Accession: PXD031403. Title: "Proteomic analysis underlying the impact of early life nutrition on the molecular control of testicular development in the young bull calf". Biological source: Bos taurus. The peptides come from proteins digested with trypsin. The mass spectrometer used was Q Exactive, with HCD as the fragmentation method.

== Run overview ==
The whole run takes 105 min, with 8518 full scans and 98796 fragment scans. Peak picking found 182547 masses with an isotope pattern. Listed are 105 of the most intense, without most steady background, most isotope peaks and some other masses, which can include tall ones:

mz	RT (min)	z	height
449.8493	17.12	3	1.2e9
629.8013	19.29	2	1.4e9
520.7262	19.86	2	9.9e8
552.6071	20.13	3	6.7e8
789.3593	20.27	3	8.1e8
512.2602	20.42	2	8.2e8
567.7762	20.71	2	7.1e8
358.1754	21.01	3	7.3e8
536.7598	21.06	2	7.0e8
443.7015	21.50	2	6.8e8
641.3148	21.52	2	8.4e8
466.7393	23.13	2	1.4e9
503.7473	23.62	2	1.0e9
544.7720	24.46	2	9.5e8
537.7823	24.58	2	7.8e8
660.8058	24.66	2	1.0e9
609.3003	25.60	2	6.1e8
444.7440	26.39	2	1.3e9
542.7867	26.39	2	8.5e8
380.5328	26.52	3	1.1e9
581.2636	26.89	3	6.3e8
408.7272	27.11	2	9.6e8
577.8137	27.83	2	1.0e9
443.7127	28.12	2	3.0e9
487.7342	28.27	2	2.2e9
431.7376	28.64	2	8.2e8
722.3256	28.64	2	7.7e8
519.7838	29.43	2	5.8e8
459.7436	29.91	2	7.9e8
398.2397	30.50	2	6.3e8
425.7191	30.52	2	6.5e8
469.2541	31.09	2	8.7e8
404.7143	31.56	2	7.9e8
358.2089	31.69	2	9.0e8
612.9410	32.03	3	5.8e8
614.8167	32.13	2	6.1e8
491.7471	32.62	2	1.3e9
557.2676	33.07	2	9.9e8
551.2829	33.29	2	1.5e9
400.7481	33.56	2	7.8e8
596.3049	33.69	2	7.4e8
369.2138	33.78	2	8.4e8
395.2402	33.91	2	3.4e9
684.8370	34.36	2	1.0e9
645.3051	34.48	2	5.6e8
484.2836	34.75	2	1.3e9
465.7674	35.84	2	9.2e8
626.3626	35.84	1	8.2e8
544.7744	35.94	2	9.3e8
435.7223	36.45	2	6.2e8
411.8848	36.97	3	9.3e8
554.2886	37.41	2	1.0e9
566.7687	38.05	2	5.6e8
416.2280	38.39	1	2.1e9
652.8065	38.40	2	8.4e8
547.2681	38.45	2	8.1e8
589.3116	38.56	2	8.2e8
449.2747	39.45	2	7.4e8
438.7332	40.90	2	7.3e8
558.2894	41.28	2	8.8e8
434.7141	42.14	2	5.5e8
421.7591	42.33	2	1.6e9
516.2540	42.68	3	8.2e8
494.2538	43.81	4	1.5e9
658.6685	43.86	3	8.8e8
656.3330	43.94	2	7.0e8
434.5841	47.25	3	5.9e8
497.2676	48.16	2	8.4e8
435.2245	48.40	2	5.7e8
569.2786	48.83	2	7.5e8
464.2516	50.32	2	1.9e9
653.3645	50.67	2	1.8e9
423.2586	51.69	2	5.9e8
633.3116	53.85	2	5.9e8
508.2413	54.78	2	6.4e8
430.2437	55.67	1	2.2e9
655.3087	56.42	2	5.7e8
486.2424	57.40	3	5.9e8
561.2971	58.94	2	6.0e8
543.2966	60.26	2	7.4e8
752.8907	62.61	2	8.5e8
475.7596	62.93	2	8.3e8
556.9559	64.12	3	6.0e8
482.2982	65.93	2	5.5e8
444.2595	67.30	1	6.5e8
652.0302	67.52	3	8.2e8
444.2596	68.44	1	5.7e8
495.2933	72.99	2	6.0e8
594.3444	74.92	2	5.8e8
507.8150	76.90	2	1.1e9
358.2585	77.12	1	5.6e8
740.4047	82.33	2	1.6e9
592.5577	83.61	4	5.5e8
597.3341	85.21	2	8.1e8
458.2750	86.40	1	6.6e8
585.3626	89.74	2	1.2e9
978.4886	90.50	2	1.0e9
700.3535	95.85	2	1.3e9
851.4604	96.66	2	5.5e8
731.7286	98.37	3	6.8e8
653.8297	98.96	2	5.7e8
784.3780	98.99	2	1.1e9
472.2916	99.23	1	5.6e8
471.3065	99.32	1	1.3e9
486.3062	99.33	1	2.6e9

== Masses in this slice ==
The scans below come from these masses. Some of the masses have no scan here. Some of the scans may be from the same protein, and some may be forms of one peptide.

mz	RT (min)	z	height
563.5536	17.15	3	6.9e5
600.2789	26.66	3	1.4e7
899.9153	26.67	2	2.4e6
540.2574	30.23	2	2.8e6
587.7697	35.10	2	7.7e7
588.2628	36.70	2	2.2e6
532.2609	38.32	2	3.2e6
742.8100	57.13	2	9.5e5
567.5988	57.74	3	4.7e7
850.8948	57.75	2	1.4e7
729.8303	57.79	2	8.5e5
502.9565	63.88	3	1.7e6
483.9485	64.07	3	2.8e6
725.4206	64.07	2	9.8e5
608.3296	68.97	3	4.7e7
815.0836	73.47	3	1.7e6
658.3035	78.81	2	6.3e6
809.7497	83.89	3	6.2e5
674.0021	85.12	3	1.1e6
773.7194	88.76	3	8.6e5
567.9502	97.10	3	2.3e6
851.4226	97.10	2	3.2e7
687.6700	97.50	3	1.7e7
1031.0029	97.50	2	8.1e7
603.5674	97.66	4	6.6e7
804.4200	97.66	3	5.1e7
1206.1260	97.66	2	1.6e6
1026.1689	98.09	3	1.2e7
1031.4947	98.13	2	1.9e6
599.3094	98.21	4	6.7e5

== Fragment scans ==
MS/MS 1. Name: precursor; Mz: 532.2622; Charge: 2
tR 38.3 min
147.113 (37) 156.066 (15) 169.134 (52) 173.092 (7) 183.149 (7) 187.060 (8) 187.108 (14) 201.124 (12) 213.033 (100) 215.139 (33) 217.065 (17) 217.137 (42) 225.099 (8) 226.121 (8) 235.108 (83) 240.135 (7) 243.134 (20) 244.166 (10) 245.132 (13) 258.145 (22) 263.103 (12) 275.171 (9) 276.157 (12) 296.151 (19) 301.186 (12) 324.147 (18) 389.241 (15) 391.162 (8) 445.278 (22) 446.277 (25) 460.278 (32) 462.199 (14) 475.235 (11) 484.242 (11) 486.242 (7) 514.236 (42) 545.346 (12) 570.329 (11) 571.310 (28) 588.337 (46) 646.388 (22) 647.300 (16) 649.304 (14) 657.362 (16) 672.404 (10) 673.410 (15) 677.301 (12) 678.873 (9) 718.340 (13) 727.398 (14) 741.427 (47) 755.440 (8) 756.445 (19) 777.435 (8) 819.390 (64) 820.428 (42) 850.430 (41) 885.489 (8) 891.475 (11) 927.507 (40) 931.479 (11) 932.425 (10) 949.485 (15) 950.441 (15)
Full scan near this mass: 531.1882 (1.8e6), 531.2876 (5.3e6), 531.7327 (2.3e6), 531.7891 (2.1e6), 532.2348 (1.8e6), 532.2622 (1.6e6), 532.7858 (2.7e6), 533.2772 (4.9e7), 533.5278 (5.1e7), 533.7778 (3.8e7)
Candidate: LMTAYSSYK
Confidence: 99%
Competing matches: n/a
Source protein: Protein sel-1 homolog 1 (SEL1L, F1MGJ5)
Assignments: 819.39 -> y7+ | 217.14 -> a2+ | 147.11 -> y1+ | 647.30 -> y5+ | 649.30 -> b6-H2O+ | 245.13 -> b2+ | 718.34 -> y6+ | 484.24 -> y4+ | 932.43 -> y8-H2O+

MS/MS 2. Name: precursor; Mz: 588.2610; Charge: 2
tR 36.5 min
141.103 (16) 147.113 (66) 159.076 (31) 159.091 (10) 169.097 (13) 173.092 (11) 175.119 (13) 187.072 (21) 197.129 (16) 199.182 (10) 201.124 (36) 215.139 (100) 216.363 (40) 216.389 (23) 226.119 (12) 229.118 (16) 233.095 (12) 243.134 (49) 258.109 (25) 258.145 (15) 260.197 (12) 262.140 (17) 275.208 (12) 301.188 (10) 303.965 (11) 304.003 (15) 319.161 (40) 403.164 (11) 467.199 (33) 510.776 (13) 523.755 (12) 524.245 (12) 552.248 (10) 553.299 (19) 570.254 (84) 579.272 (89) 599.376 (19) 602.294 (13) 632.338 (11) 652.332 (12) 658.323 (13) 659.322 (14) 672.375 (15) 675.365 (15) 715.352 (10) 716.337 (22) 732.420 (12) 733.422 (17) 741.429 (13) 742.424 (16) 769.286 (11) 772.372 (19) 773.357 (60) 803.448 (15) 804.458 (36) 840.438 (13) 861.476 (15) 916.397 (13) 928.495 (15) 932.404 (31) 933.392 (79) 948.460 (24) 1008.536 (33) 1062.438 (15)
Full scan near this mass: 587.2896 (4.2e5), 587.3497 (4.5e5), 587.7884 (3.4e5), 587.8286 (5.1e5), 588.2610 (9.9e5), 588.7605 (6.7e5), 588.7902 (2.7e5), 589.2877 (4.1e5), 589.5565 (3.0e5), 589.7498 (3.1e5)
Candidate: LEC(cam)GGGPWGN(deam)K
Confidence: 99%
Competing matches: n/a
Source protein: Aldehyde dehydrogenase 1A1 (ALDH1A1, P48644)
Assignments: 215.14 -> a2+ | 933.39 -> y9+ | 147.11 -> y1+ | 773.36 -> y8+ | 243.13 -> b2+ | 319.16 -> y3+ | 467.20 -> y9++ | 716.34 -> y7+ | 262.14 -> y2+ | 1062.44 -> y10+ | 659.32 -> y6+ | 602.29 -> y5+ | 403.16 -> b3+ | 159.09 -> immonium W

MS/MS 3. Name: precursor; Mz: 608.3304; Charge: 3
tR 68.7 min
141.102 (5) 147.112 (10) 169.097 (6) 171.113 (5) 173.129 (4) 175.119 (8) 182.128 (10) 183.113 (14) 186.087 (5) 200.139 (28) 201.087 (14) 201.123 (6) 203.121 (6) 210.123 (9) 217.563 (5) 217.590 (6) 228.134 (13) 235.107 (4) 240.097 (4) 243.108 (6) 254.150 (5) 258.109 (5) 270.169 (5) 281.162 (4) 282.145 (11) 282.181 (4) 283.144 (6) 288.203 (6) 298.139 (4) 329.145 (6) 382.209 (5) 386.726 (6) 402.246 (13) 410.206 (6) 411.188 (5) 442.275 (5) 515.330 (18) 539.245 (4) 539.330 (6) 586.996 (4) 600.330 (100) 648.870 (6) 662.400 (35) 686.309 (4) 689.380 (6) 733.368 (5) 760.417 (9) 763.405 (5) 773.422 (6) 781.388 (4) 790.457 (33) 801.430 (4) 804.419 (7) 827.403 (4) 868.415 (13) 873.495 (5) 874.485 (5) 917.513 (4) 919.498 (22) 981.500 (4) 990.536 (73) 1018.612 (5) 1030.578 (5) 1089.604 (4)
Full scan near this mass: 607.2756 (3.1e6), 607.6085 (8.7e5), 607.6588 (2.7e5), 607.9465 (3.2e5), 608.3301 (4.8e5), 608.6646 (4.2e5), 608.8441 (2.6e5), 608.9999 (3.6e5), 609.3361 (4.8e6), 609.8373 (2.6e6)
Candidate: no peptide assigned

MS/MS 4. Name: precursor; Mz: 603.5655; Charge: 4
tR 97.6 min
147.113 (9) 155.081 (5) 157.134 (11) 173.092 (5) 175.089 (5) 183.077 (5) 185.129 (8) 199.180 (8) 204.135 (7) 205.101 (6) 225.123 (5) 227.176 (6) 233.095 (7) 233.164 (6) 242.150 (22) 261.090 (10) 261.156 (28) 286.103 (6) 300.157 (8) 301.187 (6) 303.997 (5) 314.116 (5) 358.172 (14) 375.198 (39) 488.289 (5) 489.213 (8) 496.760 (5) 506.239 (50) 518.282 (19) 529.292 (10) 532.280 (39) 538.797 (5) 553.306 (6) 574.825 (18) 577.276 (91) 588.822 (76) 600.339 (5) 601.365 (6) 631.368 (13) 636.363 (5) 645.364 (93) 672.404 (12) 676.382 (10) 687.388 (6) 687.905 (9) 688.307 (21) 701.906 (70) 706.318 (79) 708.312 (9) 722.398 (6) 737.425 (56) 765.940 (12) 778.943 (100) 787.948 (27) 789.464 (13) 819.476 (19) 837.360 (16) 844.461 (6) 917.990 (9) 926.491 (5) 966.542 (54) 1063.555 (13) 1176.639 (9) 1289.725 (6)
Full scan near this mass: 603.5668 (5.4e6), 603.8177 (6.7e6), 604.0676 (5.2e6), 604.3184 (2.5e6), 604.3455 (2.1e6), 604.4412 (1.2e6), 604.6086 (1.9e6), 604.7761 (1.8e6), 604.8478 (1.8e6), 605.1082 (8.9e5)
Candidate: LADLIERDHLLLATMEAMNGGK
Confidence: 99%
Competing matches: n/a
Source protein: Aldehyde dehydrogenase 1A1 (ALDH1A1, P48644)
Assignments: 778.94 -> b14-H2O++ | 645.36 -> b11++ | 577.28 -> y6+ | 706.32 -> y7+ | 588.82 -> b10++ | 701.91 -> b12++ | 737.43 -> b13++ | 506.24 -> y5+ | 375.20 -> y4+ | 532.28 -> b9++ | 261.16 -> y3+ | 787.95 -> b14++ | 688.31 -> y7-H2O+ | 837.36 -> y8+ | 358.17 -> y4-NH3+ | 1063.56 -> b9+ | 157.13 -> a2+ | 261.09 -> int ME | 147.11 -> y1+ | 1176.64 -> b10+ | 917.99 -> b16++ | 300.16 -> b3+ | 185.13 -> b2+ | 199.18 -> int LI-CO | 489.21 -> y5-NH3+ | 204.14 -> y2+ | 233.10 -> int TM | 844.46 -> b15-H2O++ | 1289.73 -> b11+ | 227.18 -> int LI | 205.10 -> int TM-CO | 173.09 -> int AT | 636.36 -> b11-H2O++ | 155.08 -> int AT-H2O | 926.49 -> b8+
Further peaks fit a co-eluting peptide: IQFFAIEIAR/2 at m/z 604.35, with 242.15 -> b2+ | 601.37 -> y5+ | 672.40 -> y6+ | 819.48 -> y7+ | 966.54 -> y8+

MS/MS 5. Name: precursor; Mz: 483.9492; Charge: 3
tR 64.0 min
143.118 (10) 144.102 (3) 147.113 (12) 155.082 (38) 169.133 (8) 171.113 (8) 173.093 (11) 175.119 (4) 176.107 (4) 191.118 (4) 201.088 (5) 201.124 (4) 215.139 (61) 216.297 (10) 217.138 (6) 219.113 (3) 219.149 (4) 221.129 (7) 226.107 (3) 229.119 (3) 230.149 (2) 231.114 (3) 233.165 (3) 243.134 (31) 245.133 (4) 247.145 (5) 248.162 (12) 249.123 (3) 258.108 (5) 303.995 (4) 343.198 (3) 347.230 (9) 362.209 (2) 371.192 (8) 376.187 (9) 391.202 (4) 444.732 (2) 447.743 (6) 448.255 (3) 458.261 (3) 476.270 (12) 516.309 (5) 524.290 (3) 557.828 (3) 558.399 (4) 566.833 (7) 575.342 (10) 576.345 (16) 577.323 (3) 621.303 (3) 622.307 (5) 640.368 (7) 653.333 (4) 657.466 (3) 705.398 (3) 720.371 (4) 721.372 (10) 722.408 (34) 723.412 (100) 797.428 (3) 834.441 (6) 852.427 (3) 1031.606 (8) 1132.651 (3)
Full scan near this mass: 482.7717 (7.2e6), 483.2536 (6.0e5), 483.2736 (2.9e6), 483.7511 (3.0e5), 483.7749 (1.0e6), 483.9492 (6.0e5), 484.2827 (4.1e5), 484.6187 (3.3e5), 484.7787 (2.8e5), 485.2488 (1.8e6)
Candidate: VAFTGSTEVGKLIK
Confidence: 90%
Competing matches: n/a
Source protein: Aldehyde dehydrogenase 1A1 (ALDH1A1, P48644)
Assignments: 147.11 -> y1+ | 143.12 -> a2+ | 171.11 -> b2+ | 1031.61 -> y10+ | 566.83 -> y11++ | 640.37 -> y12++ | 516.31 -> y10++ | 558.40 -> y5+ | 657.47 -> y6+ | 1132.65 -> y11+ | 557.83 -> y11-H2O++

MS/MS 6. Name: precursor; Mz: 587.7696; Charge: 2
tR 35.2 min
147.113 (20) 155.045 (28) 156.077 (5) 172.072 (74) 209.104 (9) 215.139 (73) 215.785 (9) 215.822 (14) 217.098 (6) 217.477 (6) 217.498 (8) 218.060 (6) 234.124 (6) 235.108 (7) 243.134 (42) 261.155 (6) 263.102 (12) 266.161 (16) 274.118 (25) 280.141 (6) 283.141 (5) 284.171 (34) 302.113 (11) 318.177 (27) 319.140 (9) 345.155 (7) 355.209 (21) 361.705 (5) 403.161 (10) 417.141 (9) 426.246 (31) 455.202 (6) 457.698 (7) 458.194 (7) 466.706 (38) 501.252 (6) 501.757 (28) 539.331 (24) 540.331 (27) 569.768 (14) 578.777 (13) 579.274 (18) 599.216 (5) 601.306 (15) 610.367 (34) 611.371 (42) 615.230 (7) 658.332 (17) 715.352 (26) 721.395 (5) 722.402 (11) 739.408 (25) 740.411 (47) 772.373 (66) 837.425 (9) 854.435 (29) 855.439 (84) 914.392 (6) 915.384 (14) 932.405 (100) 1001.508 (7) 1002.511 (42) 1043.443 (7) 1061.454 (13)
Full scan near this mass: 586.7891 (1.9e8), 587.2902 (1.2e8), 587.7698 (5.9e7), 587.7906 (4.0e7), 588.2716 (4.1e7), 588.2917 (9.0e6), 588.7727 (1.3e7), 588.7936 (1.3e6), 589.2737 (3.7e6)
Relative to scan 2, this peptide measures about 0.98 Da lighter. Shared peaks include that scan's b2+, b3+ and y1+. Moved by the same mass: scan 2's y2+ to 261.16, y3+ to 318.18, y5+ to 601.31, y6+ to 658.33, y7+ to 715.35.
Candidate: LEC(cam)GGGPWGNK
Confidence: 99%
Competing matches: n/a
Source protein: Aldehyde dehydrogenase 1A1 (ALDH1A1, P48644)
Assignments: 932.41 -> y9+ | 172.07 -> int GGG | 215.14 -> a2+ | 772.37 -> y8+ | 243.13 -> b2+ | 466.71 -> y9++ | 318.18 -> y3+ | 715.35 -> y7+ | 147.11 -> y1+ | 658.33 -> y6+ | 601.31 -> y5+ | 915.38 -> y9-NH3+ | 1061.45 -> y10+ | 403.16 -> b3+ | 458.19 -> y9-NH3++ | 1043.44 -> y10-H2O+ | 261.16 -> y2+ | 455.20 -> int PWGN

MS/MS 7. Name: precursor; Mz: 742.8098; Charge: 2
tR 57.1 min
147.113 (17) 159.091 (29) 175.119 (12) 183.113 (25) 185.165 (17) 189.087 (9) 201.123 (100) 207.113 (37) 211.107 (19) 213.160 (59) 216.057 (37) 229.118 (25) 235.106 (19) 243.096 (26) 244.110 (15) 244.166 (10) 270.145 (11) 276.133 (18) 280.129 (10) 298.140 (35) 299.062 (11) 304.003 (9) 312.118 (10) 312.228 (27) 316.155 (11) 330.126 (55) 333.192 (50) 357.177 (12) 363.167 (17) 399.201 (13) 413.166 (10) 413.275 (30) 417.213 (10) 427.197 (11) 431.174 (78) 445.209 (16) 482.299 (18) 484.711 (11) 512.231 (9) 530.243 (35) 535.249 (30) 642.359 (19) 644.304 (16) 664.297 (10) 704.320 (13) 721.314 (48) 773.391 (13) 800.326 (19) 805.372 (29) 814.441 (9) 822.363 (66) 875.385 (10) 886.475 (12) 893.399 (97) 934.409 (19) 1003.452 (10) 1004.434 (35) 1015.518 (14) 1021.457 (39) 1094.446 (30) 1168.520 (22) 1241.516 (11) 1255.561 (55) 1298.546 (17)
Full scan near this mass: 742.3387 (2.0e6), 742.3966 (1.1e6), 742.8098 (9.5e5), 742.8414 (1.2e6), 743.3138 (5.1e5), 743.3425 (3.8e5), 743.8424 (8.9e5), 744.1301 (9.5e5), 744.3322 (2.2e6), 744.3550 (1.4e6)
Candidate: WGFC(cam)ETEEEAAR
Confidence: 90%
Competing matches: n/a
Source protein: Protein sel-1 homolog 1 (SEL1L, F1MGJ5)
Assignments: 1094.45 -> y9+ | 159.09 -> immonium W | 805.37 -> y7+ | 934.41 -> y8+ | 1298.55 -> y11+ | 244.11 -> b2+ | 704.32 -> y6+ | 175.12 -> y1+ | 1241.52 -> y10+
Further peaks fit a co-eluting peptide: EVSFQATGESDWK/2 at m/z 742.34, with 147.11 -> y1+ | 229.12 -> b2+ | 333.19 -> y2+ | 535.25 -> y4+ | 664.30 -> y5+ | 721.31 -> y6+ | 822.36 -> y7+ | 893.40 -> y8+ | 1021.46 -> y9+ | 1255.56 -> y11+

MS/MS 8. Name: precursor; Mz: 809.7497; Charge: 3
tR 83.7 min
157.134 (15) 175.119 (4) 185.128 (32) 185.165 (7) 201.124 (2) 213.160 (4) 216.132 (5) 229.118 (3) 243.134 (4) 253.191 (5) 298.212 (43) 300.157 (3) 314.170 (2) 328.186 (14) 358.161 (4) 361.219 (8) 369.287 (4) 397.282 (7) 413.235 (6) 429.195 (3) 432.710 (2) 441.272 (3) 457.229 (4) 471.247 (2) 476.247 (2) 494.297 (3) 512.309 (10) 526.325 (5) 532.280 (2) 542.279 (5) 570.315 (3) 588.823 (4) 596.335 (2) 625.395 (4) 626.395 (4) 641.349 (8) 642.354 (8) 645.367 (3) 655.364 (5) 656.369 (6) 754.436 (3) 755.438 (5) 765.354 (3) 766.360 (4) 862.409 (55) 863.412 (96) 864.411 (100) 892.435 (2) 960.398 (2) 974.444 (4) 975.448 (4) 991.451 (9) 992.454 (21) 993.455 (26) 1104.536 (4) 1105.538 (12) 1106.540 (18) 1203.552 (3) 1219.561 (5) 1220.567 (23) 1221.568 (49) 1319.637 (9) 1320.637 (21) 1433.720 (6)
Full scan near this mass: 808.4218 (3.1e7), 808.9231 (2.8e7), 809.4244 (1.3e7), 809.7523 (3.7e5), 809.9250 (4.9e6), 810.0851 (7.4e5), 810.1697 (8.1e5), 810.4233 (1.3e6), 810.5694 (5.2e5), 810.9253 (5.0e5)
Compared with scan 4, this peptide measures about 15.99 Da heavier. The peaks in common include that scan's b2+, b3+, b9++, b10++ and b11++.
Candidate: LADLIERDHLLLATM(ox)EAMNGGK
Confidence: 65%
Competing matches: LADLIERDHLLLATMEAM(ox)NGGK 25%
The doubt is over which residue is modified.
Source protein: Aldehyde dehydrogenase 1A1 (ALDH1A1, P48644)
Assignments under the best match: 185.13 -> b2+ | 157.13 -> a2+ | 413.24 -> b4+ | 526.33 -> b5+ | 655.36 -> b6+ | 588.82 -> b10++ | 300.16 -> b3+ | 645.37 -> b11++ | 532.28 -> b9++
Further peaks fit a co-eluting peptide: AILVDLEPGTMDSVR/2 at m/z 808.42, with 175.12 -> y1+ | 298.21 -> b3+ | 361.22 -> y3+ | 397.28 -> b4+ | 476.25 -> y4+ | 512.31 -> b5+ | 625.40 -> b6+ | 754.44 -> b7+ | 765.35 -> y7+ | 862.41 -> y8+ | 991.45 -> y9+ | 1104.54 -> y10+ | 1219.56 -> y11+

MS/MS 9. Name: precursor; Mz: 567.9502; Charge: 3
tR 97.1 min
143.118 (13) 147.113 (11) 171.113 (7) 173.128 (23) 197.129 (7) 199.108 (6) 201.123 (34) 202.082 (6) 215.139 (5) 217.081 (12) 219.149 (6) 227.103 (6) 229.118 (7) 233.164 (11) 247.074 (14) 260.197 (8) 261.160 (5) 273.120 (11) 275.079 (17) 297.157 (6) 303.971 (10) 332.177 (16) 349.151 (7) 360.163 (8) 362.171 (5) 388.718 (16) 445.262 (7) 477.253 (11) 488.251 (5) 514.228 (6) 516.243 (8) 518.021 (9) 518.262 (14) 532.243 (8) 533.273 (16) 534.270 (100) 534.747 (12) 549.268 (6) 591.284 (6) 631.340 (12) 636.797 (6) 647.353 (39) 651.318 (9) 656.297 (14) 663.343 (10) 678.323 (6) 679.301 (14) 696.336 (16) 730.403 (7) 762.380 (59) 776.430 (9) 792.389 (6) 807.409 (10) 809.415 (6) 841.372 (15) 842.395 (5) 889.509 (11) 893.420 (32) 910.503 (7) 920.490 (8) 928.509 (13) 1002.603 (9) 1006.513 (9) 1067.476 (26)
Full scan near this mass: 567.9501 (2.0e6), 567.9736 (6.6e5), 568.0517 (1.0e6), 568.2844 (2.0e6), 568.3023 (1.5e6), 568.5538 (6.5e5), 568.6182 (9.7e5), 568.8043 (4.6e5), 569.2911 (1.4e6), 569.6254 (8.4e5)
Candidate: LFSNAYLMDLGGC(cam)IK
Confidence: 99%
Competing matches: n/a
Source protein: Aldehyde dehydrogenase 1A1 (ALDH1A1, P48644)
Assignments: 534.27 -> y5+ | 762.38 -> y7+ | 647.35 -> y6+ | 201.12 -> int DL-CO | 893.42 -> y8+ | 275.08 -> int GGC(cam) | 533.27 -> b5+ | 696.34 -> b6+ | 247.07 -> int MD | 679.30 -> b6-NH3+ | 143.12 -> int LG-CO | 477.25 -> y4+ | 273.12 -> int SNA | 147.11 -> y1+ | 233.16 -> a2+ | 1006.51 -> y9+ | 516.24 -> b5-NH3+ | 260.20 -> y2+ | 349.15 -> int FSN | 171.11 -> int LG | 229.12 -> int DL | 202.08 -> int SN | 792.39 -> b7-NH3+ | 809.42 -> b7+ | 678.32 -> b6-H2O+ | 261.16 -> b2+

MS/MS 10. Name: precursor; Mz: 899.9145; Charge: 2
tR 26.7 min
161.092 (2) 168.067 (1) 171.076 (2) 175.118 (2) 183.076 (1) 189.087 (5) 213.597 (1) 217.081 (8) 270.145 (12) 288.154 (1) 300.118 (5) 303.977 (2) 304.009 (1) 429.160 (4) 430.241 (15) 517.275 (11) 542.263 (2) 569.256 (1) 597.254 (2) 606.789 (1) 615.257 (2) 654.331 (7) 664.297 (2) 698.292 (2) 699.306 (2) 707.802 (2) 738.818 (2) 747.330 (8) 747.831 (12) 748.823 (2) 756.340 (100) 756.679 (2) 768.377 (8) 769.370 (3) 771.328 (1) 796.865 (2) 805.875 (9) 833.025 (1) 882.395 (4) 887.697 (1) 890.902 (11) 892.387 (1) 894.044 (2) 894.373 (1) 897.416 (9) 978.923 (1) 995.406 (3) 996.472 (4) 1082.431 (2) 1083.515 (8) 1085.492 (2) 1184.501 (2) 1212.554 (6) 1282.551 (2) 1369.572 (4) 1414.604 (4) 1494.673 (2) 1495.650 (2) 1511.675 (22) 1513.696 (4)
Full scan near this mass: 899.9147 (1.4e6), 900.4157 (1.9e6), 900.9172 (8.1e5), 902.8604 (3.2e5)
Candidate: TSVPSDESVENHSPASR
Confidence: 99%
Competing matches: n/a
Source protein: Protein sel-1 homolog 1 (SEL1L, F1MGJ5)
Assignments: 756.34 -> y14++ | 1511.68 -> y14+ | 430.24 -> y4+ | 270.15 -> b3-H2O+ | 747.83 -> y14-NH3++ | 517.28 -> y5+ | 890.90 -> parent-H2O++ | 805.88 -> y15++ | 897.42 -> y8+ | 217.08 -> int ES | 1083.52 -> y10+ | 768.38 -> y7+ | 747.33 -> y14-H2O++ | 654.33 -> y6+ | 1212.55 -> y11+ | 189.09 -> b2+ | 300.12 -> int PSD | 429.16 -> int PSDE | 1414.60 -> y13+ | 996.47 -> y9+ | 1369.57 -> b13+ | 175.12 -> y1+ | 707.80 -> y13++ | 1282.55 -> b12+ | 542.26 -> y10++ | 664.30 -> y12++ | 171.08 -> b2-H2O+ | 796.87 -> y15-H2O++ | 699.31 -> y13-NH3++ | 698.29 -> b7-H2O+ | 615.26 -> int PSDESV | 1494.67 -> y14-NH3+ | 161.09 -> a2+ | 288.15 -> b3+ | 606.79 -> y11++ | 569.26 -> b6-H2O+

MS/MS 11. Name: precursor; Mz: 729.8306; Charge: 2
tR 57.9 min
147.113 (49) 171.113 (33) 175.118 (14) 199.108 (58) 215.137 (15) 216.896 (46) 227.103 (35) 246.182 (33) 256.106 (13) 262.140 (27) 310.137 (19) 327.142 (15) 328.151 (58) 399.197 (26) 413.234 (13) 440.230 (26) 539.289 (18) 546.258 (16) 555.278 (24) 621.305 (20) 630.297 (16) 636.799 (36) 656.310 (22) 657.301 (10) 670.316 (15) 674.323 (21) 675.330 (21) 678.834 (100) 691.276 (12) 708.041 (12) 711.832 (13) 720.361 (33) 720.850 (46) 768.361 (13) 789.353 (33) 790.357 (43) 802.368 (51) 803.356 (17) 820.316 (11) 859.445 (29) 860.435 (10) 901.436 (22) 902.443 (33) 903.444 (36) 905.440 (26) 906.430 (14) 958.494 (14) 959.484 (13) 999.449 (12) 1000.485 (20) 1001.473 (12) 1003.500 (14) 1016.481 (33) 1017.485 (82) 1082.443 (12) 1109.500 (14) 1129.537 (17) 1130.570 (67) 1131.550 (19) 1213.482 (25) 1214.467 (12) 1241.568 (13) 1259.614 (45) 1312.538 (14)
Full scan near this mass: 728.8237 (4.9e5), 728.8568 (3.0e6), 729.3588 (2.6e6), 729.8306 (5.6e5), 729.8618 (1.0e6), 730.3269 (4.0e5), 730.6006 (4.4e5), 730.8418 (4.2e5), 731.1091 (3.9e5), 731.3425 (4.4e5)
Candidate: GEYGFHEYTEVK
Confidence: 80%
Competing matches: none of these 20%
Source protein: Aldehyde dehydrogenase 1A1 (ALDH1A1, P48644), if the peptide is right
Assignments: 147.11 -> y1+ | 636.80 -> y10++ | 246.18 -> y2+ | 905.44 -> y7+ | 1213.48 -> b10+ | 546.26 -> y9-H2O++ | 1312.54 -> b11+

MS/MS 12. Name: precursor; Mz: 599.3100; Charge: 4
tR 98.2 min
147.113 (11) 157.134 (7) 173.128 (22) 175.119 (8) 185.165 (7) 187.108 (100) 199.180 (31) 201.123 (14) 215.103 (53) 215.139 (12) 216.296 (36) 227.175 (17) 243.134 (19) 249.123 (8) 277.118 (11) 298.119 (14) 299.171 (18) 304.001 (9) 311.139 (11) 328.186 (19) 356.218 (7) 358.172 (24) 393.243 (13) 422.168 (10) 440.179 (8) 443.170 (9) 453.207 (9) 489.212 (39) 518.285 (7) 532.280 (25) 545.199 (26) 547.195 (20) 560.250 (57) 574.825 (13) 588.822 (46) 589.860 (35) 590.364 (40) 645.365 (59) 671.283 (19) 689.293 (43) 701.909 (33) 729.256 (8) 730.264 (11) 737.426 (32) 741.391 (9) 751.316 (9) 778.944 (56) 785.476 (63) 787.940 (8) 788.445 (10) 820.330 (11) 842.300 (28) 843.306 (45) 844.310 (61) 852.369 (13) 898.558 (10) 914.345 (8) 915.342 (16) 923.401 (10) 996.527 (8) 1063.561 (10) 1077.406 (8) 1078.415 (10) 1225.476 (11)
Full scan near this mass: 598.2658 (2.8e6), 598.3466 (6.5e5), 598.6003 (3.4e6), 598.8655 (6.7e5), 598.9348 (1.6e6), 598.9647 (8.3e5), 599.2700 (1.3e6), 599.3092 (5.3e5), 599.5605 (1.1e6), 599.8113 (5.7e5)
Compared with scan 4, this peptide measures about 17.02 Da lighter. Recurring here: that scan's b9+, b9++, b10++, b11++, b12++, b13++ and y1+. Moved by the same mass: that scan's y4+ to 358.17, y5+ to 489.21, y6+ to 560.25, y7+ to 689.29, y8+ to 820.33.
Candidate: LADLIERDHLLLATMEAMN(-nh3)GGK
Confidence: 65%
Competing matches: none of these 35%
Source protein: Aldehyde dehydrogenase 1A1 (ALDH1A1, P48644), if the peptide is right
Assignments: 187.11 -> y2-NH3+ | 645.37 -> b11++ | 560.25 -> y6+ | 778.94 -> b14-H2O++ | 588.82 -> b10++ | 689.29 -> y7+ | 489.21 -> y5+ | 701.91 -> b12++ | 737.43 -> b13++ | 199.18 -> int LI-CO | 532.28 -> b9++ | 358.17 -> y4+ | 671.28 -> y7-H2O+ | 243.13 -> int IE | 227.18 -> int LI | 215.14 -> int IE-CO | 820.33 -> y8+ | 147.11 -> y1+ | 1063.56 -> b9+ | 157.13 -> a2+ | 356.22 -> int LIE

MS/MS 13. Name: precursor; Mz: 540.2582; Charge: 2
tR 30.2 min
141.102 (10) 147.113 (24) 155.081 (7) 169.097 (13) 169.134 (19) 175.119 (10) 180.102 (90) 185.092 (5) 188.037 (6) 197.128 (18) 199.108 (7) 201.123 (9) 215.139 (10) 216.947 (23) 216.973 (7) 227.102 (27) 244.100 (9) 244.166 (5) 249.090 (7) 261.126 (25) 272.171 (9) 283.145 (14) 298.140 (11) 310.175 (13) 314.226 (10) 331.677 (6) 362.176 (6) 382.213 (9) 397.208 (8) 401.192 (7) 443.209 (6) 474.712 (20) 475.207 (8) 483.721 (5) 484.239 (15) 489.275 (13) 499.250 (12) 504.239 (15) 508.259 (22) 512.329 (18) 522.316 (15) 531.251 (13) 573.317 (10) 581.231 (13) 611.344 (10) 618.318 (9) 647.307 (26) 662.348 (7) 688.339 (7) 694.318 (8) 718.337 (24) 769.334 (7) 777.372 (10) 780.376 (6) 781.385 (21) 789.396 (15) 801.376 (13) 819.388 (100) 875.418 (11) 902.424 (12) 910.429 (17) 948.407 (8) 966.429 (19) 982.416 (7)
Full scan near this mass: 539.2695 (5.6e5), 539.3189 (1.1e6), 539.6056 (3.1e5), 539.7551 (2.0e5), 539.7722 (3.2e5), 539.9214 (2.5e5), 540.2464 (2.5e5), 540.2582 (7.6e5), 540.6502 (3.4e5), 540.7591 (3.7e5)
Against scan 1, the neutral mass is about 15.99 Da heavier. Recurring here: that scan's y1+, y4+, y5+, y6+ and y7+. Moved by the same mass: that scan's b2+ to 261.13.
Candidate: LM(ox)TAYSSYK
Confidence: 99%
Competing matches: n/a
Source protein: Protein sel-1 homolog 1 (SEL1L, F1MGJ5)
Assignments: 819.39 -> y7+ | 647.31 -> y5+ | 261.13 -> b2+ | 147.11 -> y1+ | 718.34 -> y6+ | 508.26 -> parent-CH4SO++ | 474.71 -> y8-H2O++ | 966.43 -> y8+ | 197.13 -> b2-CH4SO+ | 484.24 -> y4+ | 801.38 -> y7-H2O+ | 310.18 -> y2+ | 531.25 -> parent-H2O++ | 902.42 -> y8-CH4SO+ | 475.21 -> y8-NH3++ | 948.41 -> y8-H2O+ | 397.21 -> y3+ | 401.19 -> y7-H2O++ | 362.18 -> b3+ | 483.72 -> y8++
Further peaks fit a co-eluting peptide: HQEGEIFDTEREK/3 at m/z 539.92, with 581.23 -> b5+ | 662.35 -> y5+ | 694.32 -> b6+ | 777.37 -> y6+

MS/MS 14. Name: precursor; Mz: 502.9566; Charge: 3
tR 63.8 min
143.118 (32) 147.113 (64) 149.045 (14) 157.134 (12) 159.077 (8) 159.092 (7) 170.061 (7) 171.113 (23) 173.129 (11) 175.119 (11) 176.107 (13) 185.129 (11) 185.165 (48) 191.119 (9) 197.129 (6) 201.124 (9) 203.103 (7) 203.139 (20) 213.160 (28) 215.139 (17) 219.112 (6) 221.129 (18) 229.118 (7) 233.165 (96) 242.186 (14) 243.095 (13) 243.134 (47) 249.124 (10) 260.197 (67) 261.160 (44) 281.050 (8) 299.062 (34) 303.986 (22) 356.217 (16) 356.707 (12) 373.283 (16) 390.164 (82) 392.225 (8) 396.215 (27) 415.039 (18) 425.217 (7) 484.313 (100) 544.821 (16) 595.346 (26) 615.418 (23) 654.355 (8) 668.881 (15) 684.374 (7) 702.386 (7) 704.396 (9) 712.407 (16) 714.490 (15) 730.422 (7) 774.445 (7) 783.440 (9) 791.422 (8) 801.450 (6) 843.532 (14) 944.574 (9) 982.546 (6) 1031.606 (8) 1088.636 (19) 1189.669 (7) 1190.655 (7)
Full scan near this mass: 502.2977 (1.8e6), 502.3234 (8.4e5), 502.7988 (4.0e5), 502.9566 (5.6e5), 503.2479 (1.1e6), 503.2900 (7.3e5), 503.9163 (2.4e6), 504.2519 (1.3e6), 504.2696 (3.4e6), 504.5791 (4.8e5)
Compared with scan 5, the neutral mass is about 57.02 Da heavier. The peaks in common include that scan's b2+ and y1+. Shifted by that mass, divided by the ion's charge: that scan's y5+ to 615.42, y6+ to 714.49, y10+ to 1088.64, y10++ to 544.82, y11+ to 1189.67.
Candidate: VAFTGSTEVGK(cam)LIK
Confidence: 75%
Competing matches: none of these 25%
Source protein: Aldehyde dehydrogenase 1A1 (ALDH1A1, P48644), if the peptide is right
Assignments: 260.20 -> y2+ | 147.11 -> y1+ | 143.12 -> a2+ | 595.35 -> y11++ | 615.42 -> y5+ | 171.11 -> b2+ | 1088.64 -> y10+ | 544.82 -> y10++ | 373.28 -> y3+ | 714.49 -> y6+ | 668.88 -> y12++ | 843.53 -> y7+ | 242.19 -> y2-H2O+ | 704.40 -> y13++ | 944.57 -> y8+ | 1031.61 -> y9+ | 1189.67 -> y11+

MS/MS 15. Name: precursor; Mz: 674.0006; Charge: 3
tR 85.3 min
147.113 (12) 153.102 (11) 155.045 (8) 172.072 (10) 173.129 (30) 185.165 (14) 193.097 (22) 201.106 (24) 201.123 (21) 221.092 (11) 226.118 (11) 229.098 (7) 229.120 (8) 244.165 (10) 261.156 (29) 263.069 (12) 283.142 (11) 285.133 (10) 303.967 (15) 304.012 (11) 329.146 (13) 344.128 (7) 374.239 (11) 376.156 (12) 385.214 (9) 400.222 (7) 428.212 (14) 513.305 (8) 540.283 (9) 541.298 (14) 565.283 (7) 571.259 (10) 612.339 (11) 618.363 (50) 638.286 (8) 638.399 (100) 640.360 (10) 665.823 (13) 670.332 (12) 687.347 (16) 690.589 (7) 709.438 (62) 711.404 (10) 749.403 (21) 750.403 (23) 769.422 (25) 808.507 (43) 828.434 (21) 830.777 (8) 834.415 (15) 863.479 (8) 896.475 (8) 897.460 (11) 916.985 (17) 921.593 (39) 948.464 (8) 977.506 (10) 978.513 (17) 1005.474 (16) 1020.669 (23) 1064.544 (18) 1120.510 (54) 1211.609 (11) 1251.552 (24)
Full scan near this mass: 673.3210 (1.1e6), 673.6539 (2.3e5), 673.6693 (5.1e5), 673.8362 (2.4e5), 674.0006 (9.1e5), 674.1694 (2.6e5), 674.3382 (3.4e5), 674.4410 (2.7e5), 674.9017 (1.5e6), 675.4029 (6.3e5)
Candidate: IQ(deam)GRTIPMDGNFFTYTR as its M+2 isotope
Confidence: 80%
Competing matches: none of these 20%
Source protein: Aldehyde dehydrogenase 1A1 (ALDH1A1, P48644), if the peptide is right
Assignments: 1120.51 -> y9+ | 1251.55 -> y10+ | 687.35 -> y5+ | 1005.47 -> y8+ | 834.42 -> y6+ | 670.33 -> y5-NH3+ | 540.28 -> y4+ | 948.46 -> y7+

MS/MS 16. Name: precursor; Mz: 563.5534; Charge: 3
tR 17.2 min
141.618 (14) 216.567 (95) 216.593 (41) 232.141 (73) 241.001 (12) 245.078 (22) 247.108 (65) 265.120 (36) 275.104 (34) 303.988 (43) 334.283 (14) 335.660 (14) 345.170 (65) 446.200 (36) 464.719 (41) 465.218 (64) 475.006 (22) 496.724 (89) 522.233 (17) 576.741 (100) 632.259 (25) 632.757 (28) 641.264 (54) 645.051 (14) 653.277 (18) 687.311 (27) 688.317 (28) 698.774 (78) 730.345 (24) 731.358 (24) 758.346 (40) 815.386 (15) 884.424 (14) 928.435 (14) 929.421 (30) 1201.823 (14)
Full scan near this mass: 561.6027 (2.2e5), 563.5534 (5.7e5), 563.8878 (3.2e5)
Candidate: EYDEC(cam)TSDGREDGR
Confidence: 99%
Competing matches: n/a
Source protein: Protein sel-1 homolog 1 (SEL1L, F1MGJ5)
Assignments: 576.74 -> y10++ | 496.72 -> y9++ | 698.77 -> y12++ | 232.14 -> y2+ | 345.17 -> y6++ | 641.26 -> y11++ | 265.12 -> a2+ | 446.20 -> y8++ | 275.10 -> b2-H2O+ | 632.76 -> y11-H2O++ isotope | 632.26 -> y11-H2O++ | 245.08 -> int DE

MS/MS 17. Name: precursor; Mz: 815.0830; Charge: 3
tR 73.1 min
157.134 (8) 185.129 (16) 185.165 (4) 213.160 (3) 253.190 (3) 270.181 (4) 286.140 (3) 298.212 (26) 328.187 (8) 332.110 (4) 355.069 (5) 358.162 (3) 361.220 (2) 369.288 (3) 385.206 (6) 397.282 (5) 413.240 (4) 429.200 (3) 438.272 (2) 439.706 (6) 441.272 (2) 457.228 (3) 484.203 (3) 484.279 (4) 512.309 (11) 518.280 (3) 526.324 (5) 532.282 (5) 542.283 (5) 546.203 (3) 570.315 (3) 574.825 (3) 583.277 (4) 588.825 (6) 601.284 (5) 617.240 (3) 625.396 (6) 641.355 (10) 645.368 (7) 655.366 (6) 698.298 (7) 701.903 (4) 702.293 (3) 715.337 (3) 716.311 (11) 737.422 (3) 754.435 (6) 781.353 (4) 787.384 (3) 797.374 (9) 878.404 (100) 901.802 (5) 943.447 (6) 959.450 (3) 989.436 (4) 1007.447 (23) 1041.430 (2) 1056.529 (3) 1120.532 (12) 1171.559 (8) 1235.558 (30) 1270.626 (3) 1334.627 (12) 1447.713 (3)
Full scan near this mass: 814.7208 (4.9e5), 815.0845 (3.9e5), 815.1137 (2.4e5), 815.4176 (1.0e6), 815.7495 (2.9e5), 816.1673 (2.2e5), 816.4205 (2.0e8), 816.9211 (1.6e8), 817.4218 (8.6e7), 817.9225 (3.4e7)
Relative to scan 4, the neutral mass is about 31.99 Da heavier. The peaks in common include that scan's b2+, b9++, b10++, b11++, b12++ and b13++.
Candidate: LADLIERDHLLLATM(ox)EAM(ox)NGGK
Confidence: 90%
Competing matches: n/a
Source protein: Aldehyde dehydrogenase 1A1 (ALDH1A1, P48644)
Assignments: 185.13 -> b2+ | 157.13 -> a2+ | 645.37 -> b11++ | 588.83 -> b10++ | 655.37 -> b6+ | 532.28 -> b9++ | 526.32 -> b5+ | 413.24 -> b4+ | 701.90 -> b12++ | 959.45 -> y17++ | 737.42 -> b13++ | 1041.43 -> y10+

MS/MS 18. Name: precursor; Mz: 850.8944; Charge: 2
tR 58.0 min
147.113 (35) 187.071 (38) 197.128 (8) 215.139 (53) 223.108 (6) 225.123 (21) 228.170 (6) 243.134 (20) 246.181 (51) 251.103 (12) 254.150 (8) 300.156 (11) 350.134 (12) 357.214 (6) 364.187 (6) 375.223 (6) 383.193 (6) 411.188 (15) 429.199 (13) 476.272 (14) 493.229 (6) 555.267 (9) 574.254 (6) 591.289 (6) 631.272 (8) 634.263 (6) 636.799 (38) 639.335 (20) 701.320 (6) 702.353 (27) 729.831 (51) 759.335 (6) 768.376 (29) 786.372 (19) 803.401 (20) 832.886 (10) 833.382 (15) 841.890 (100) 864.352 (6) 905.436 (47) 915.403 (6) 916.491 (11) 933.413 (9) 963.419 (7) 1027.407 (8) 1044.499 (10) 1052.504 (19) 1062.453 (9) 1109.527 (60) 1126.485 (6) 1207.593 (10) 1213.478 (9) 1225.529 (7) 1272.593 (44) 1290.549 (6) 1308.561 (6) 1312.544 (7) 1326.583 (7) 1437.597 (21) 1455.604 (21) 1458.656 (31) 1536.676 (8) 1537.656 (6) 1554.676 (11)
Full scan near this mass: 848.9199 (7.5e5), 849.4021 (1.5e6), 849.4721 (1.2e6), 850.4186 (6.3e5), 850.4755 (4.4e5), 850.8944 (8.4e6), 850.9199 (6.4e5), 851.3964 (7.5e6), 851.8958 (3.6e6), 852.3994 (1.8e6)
Candidate: ELGEYGFHEYTEVK
Confidence: 99%
Competing matches: n/a
Source protein: Aldehyde dehydrogenase 1A1 (ALDH1A1, P48644)
Assignments: 841.89 -> parent-H2O++ | 1109.53 -> y9+ | 215.14 -> a2+ | 729.83 -> y12++ | 246.18 -> y2+ | 905.44 -> y7+ | 1272.59 -> y10+ | 187.07 -> int GE | 636.80 -> y10++ | 147.11 -> y1+ | 1458.66 -> y12+ | 768.38 -> y6+ | 1455.60 -> b12+ | 1437.60 -> b12-H2O+ | 225.12 -> b2-H2O+ | 243.13 -> b2+ | 639.34 -> y5+ | 786.37 -> y13++ | 1052.50 -> y8+ | 411.19 -> b4-H2O+ | 476.27 -> y4+ | 429.20 -> b4+ | 350.13 -> int GEY | 300.16 -> b3+ | 1554.68 -> b13+ | 555.27 -> y9++ | 933.41 -> b8+ | 1062.45 -> b9+ | 1536.68 -> b13-H2O+ | 631.27 -> b6-H2O+ | 701.32 -> y11++ | 915.40 -> b8-H2O+ | 357.21 -> y3-H2O+ | 228.17 -> y2-H2O+ | 375.22 -> y3+ | 1308.56 -> b11-H2O+ | 493.23 -> int YTEV | 574.25 -> b5-H2O+

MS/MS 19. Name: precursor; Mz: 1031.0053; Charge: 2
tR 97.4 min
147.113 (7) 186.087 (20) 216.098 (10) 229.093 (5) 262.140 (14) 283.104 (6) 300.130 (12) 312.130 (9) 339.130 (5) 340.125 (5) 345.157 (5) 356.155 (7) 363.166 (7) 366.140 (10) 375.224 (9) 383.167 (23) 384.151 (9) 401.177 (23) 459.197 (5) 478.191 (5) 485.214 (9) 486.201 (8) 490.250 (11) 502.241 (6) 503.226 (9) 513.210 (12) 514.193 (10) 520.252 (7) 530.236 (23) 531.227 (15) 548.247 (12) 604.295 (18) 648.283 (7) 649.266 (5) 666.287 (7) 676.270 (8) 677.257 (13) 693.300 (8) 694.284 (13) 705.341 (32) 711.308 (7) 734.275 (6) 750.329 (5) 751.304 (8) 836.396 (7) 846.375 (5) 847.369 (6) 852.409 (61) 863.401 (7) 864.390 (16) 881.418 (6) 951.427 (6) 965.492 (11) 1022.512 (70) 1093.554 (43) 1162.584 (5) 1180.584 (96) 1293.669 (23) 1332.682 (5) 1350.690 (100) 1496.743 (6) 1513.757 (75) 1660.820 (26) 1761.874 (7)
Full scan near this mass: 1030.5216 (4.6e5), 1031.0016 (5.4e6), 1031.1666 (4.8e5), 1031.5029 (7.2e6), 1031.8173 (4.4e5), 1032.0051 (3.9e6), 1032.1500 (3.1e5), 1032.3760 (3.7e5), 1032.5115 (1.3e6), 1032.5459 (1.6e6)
Candidate: ANNTFYGLSAGIFTNDIDK
Confidence: 99%
Competing matches: n/a
Source protein: Aldehyde dehydrogenase 1A1 (ALDH1A1, P48644)
Assignments: 1350.69 -> y13+ | 1180.58 -> y11+ | 1513.76 -> y14+ | 1022.51 -> y9+ | 852.41 -> y7+ | 1093.55 -> y10+ | 705.34 -> y6+ | 1660.82 -> y15+ | 530.24 -> b5-H2O+ | 401.18 -> b4+ | 383.17 -> b4-H2O+ | 1293.67 -> y12+ | 186.09 -> b2+ | 604.30 -> y5+ | 864.39 -> b8-NH3+ | 262.14 -> y2+ | 694.28 -> b6-NH3+ | 548.25 -> b5+ | 300.13 -> b3+ | 490.25 -> y4+ | 965.49 -> y8+ | 216.10 -> int NT | 384.15 -> b4-NH3+ | 375.22 -> y3+ | 751.30 -> b7-NH3+ | 693.30 -> b6-H2O+ | 863.40 -> b8-H2O+ | 147.11 -> y1+ | 1761.87 -> y16+ | 520.25 -> a5+ | 363.17 -> int NTF | 711.31 -> b6+ | 951.43 -> b9-NH3+ | 881.42 -> b8+ | 283.10 -> b3-NH3+ | 478.19 -> int FTND | 1332.68 -> y13-H2O+ | 1162.58 -> y11-H2O+ | 345.16 -> int NTF-H2O | 229.09 -> int NN

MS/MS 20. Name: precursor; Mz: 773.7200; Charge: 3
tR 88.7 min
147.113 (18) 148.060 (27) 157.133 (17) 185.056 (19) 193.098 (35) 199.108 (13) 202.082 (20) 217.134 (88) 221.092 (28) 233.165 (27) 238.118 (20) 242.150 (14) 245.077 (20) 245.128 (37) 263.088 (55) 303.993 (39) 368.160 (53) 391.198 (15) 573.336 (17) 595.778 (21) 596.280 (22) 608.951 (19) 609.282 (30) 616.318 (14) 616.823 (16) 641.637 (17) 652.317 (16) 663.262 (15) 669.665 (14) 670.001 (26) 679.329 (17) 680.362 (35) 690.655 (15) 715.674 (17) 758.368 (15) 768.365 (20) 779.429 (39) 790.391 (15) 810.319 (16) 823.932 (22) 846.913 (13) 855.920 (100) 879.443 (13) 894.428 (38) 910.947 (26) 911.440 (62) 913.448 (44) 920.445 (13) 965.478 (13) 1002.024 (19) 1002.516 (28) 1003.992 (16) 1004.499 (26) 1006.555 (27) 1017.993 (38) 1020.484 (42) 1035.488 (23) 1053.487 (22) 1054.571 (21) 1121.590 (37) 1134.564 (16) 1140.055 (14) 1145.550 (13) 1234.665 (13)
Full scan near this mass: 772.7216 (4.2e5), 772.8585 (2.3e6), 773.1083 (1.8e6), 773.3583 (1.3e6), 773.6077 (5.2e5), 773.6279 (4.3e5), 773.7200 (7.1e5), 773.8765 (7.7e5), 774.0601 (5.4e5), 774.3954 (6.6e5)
Candidate: GYFIQPTVFSDVTDDM(ox)RIAK
Confidence: 90%
Competing matches: n/a
Source protein: Aldehyde dehydrogenase 1A1 (ALDH1A1, P48644)
Assignments: 855.92 -> y15++ | 911.44 -> y16-NH3++ | 368.16 -> b3+ | 193.10 -> a2+ | 221.09 -> b2+ | 910.95 -> y16-H2O++ | 147.11 -> y1+ | 965.48 -> y8+ | 846.91 -> y15-H2O++

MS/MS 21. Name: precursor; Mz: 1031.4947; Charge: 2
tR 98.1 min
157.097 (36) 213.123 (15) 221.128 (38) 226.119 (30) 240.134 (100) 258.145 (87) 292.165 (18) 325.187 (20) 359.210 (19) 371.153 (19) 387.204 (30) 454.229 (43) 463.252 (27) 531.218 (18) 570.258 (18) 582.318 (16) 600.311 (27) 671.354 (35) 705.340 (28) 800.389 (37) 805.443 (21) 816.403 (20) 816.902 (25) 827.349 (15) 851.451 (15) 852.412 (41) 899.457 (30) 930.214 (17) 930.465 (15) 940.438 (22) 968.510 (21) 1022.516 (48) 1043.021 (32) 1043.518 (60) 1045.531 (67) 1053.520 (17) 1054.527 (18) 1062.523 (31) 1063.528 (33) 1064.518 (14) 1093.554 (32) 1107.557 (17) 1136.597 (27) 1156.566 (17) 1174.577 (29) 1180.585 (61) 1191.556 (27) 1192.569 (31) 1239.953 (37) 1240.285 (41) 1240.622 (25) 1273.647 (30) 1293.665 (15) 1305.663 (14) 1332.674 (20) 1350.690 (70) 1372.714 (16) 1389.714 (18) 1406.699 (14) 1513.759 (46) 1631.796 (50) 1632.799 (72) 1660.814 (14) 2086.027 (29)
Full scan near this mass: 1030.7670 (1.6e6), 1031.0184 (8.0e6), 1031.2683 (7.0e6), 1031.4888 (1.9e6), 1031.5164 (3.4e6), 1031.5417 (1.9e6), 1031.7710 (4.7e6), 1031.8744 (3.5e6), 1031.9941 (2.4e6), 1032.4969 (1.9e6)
Compared with scan 19, the neutral mass is about 0.98 Da heavier. Shared peaks include scan 19's y7+, y9+, y10+, y11+, y12+, y13+, y14+ and y15+.
Candidate: AN(deam)NTFYGLSAGIFTNDIDK
Confidence: 65%
Competing matches: ANN(deam)TFYGLSAGIFTNDIDK 30%
The doubt is over which residue is modified.
Source protein: Aldehyde dehydrogenase 1A1 (ALDH1A1, P48644)
Assignments under the best match: 240.13 -> int GLS-H2O | 258.15 -> int GLS | 1350.69 -> y13+ | 1180.59 -> y11+ | 1022.52 -> y9+ | 1513.76 -> y14+ | 852.41 -> y7+ | 1093.55 -> y10+ | 1192.57 -> b12-H2O+ | 705.34 -> y6+ | 1332.67 -> y13-H2O+ | 531.22 -> b5-H2O+ | 1293.67 -> y12+ | 1660.81 -> y15+

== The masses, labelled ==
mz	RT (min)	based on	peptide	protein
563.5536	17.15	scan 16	EYDEC(cam)TSDGREDGR	SEL1L
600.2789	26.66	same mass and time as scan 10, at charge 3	TSVPSDESVENHSPASR	SEL1L
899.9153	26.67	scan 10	TSVPSDESVENHSPASR	SEL1L
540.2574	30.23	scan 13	LM(ox)TAYSSYK	SEL1L
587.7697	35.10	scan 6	LEC(cam)GGGPWGNK	ALDH1A1
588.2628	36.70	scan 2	LEC(cam)GGGPWGN(deam)K	ALDH1A1
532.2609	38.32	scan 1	LMTAYSSYK	SEL1L
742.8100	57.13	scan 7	WGFC(cam)ETEEEAAR	SEL1L
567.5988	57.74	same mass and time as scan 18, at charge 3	ELGEYGFHEYTEVK	ALDH1A1
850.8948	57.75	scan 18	ELGEYGFHEYTEVK	ALDH1A1
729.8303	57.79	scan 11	GEYGFHEYTEVK (uncertain)	ALDH1A1, if the peptide is right
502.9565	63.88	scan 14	VAFTGSTEVGK(cam)LIK (uncertain)	ALDH1A1, if the peptide is right
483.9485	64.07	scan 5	VAFTGSTEVGKLIK	ALDH1A1
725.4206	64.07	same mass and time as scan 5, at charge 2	VAFTGSTEVGKLIK	ALDH1A1
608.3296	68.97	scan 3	unassigned	-
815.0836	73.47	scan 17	LADLIERDHLLLATM(ox)EAM(ox)NGGK	ALDH1A1
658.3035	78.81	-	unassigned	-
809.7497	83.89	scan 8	LADLIERDHLLLATM(ox)EAMNGGK (site uncertain)	ALDH1A1
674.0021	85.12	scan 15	IQ(deam)GRTIPMDGNFFTYTR as its M+2 isotope (uncertain)	ALDH1A1, if the peptide is right
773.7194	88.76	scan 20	GYFIQPTVFSDVTDDM(ox)RIAK	ALDH1A1
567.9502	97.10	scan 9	LFSNAYLMDLGGC(cam)IK	ALDH1A1
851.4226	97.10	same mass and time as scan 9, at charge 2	LFSNAYLMDLGGC(cam)IK	ALDH1A1
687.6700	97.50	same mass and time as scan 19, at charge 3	ANNTFYGLSAGIFTNDIDK	ALDH1A1
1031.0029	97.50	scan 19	ANNTFYGLSAGIFTNDIDK	ALDH1A1
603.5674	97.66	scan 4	LADLIERDHLLLATMEAMNGGK	ALDH1A1
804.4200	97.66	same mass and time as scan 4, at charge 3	LADLIERDHLLLATMEAMNGGK	ALDH1A1
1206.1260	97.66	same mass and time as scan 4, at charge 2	LADLIERDHLLLATMEAMNGGK	ALDH1A1
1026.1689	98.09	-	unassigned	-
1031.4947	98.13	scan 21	AN(deam)NTFYGLSAGIFTNDIDK (site uncertain)	ALDH1A1
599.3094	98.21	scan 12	LADLIERDHLLLATMEAMN(-nh3)GGK (uncertain)	ALDH1A1, if the peptide is right

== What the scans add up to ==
- Scans 1, 7, 10, 13 and 16: 4 peptides of Protein sel-1 homolog 1 (SEL1L, F1MGJ5). These scans cover residues 37-53, 137-150, 165-176 and 559-567 of its 794 residues.
- Scans 2, 4, 5, 6, 8, 9, 17, 18, 19, 20 and 21: 7 peptides of Aldehyde dehydrogenase 1A1 (ALDH1A1, P48644). These scans cover residues 92-128, 242-255, 368-398, 421-439 and 477-490 of its 501 residues. Scans 11, 12, 14 and 15 may belong here too.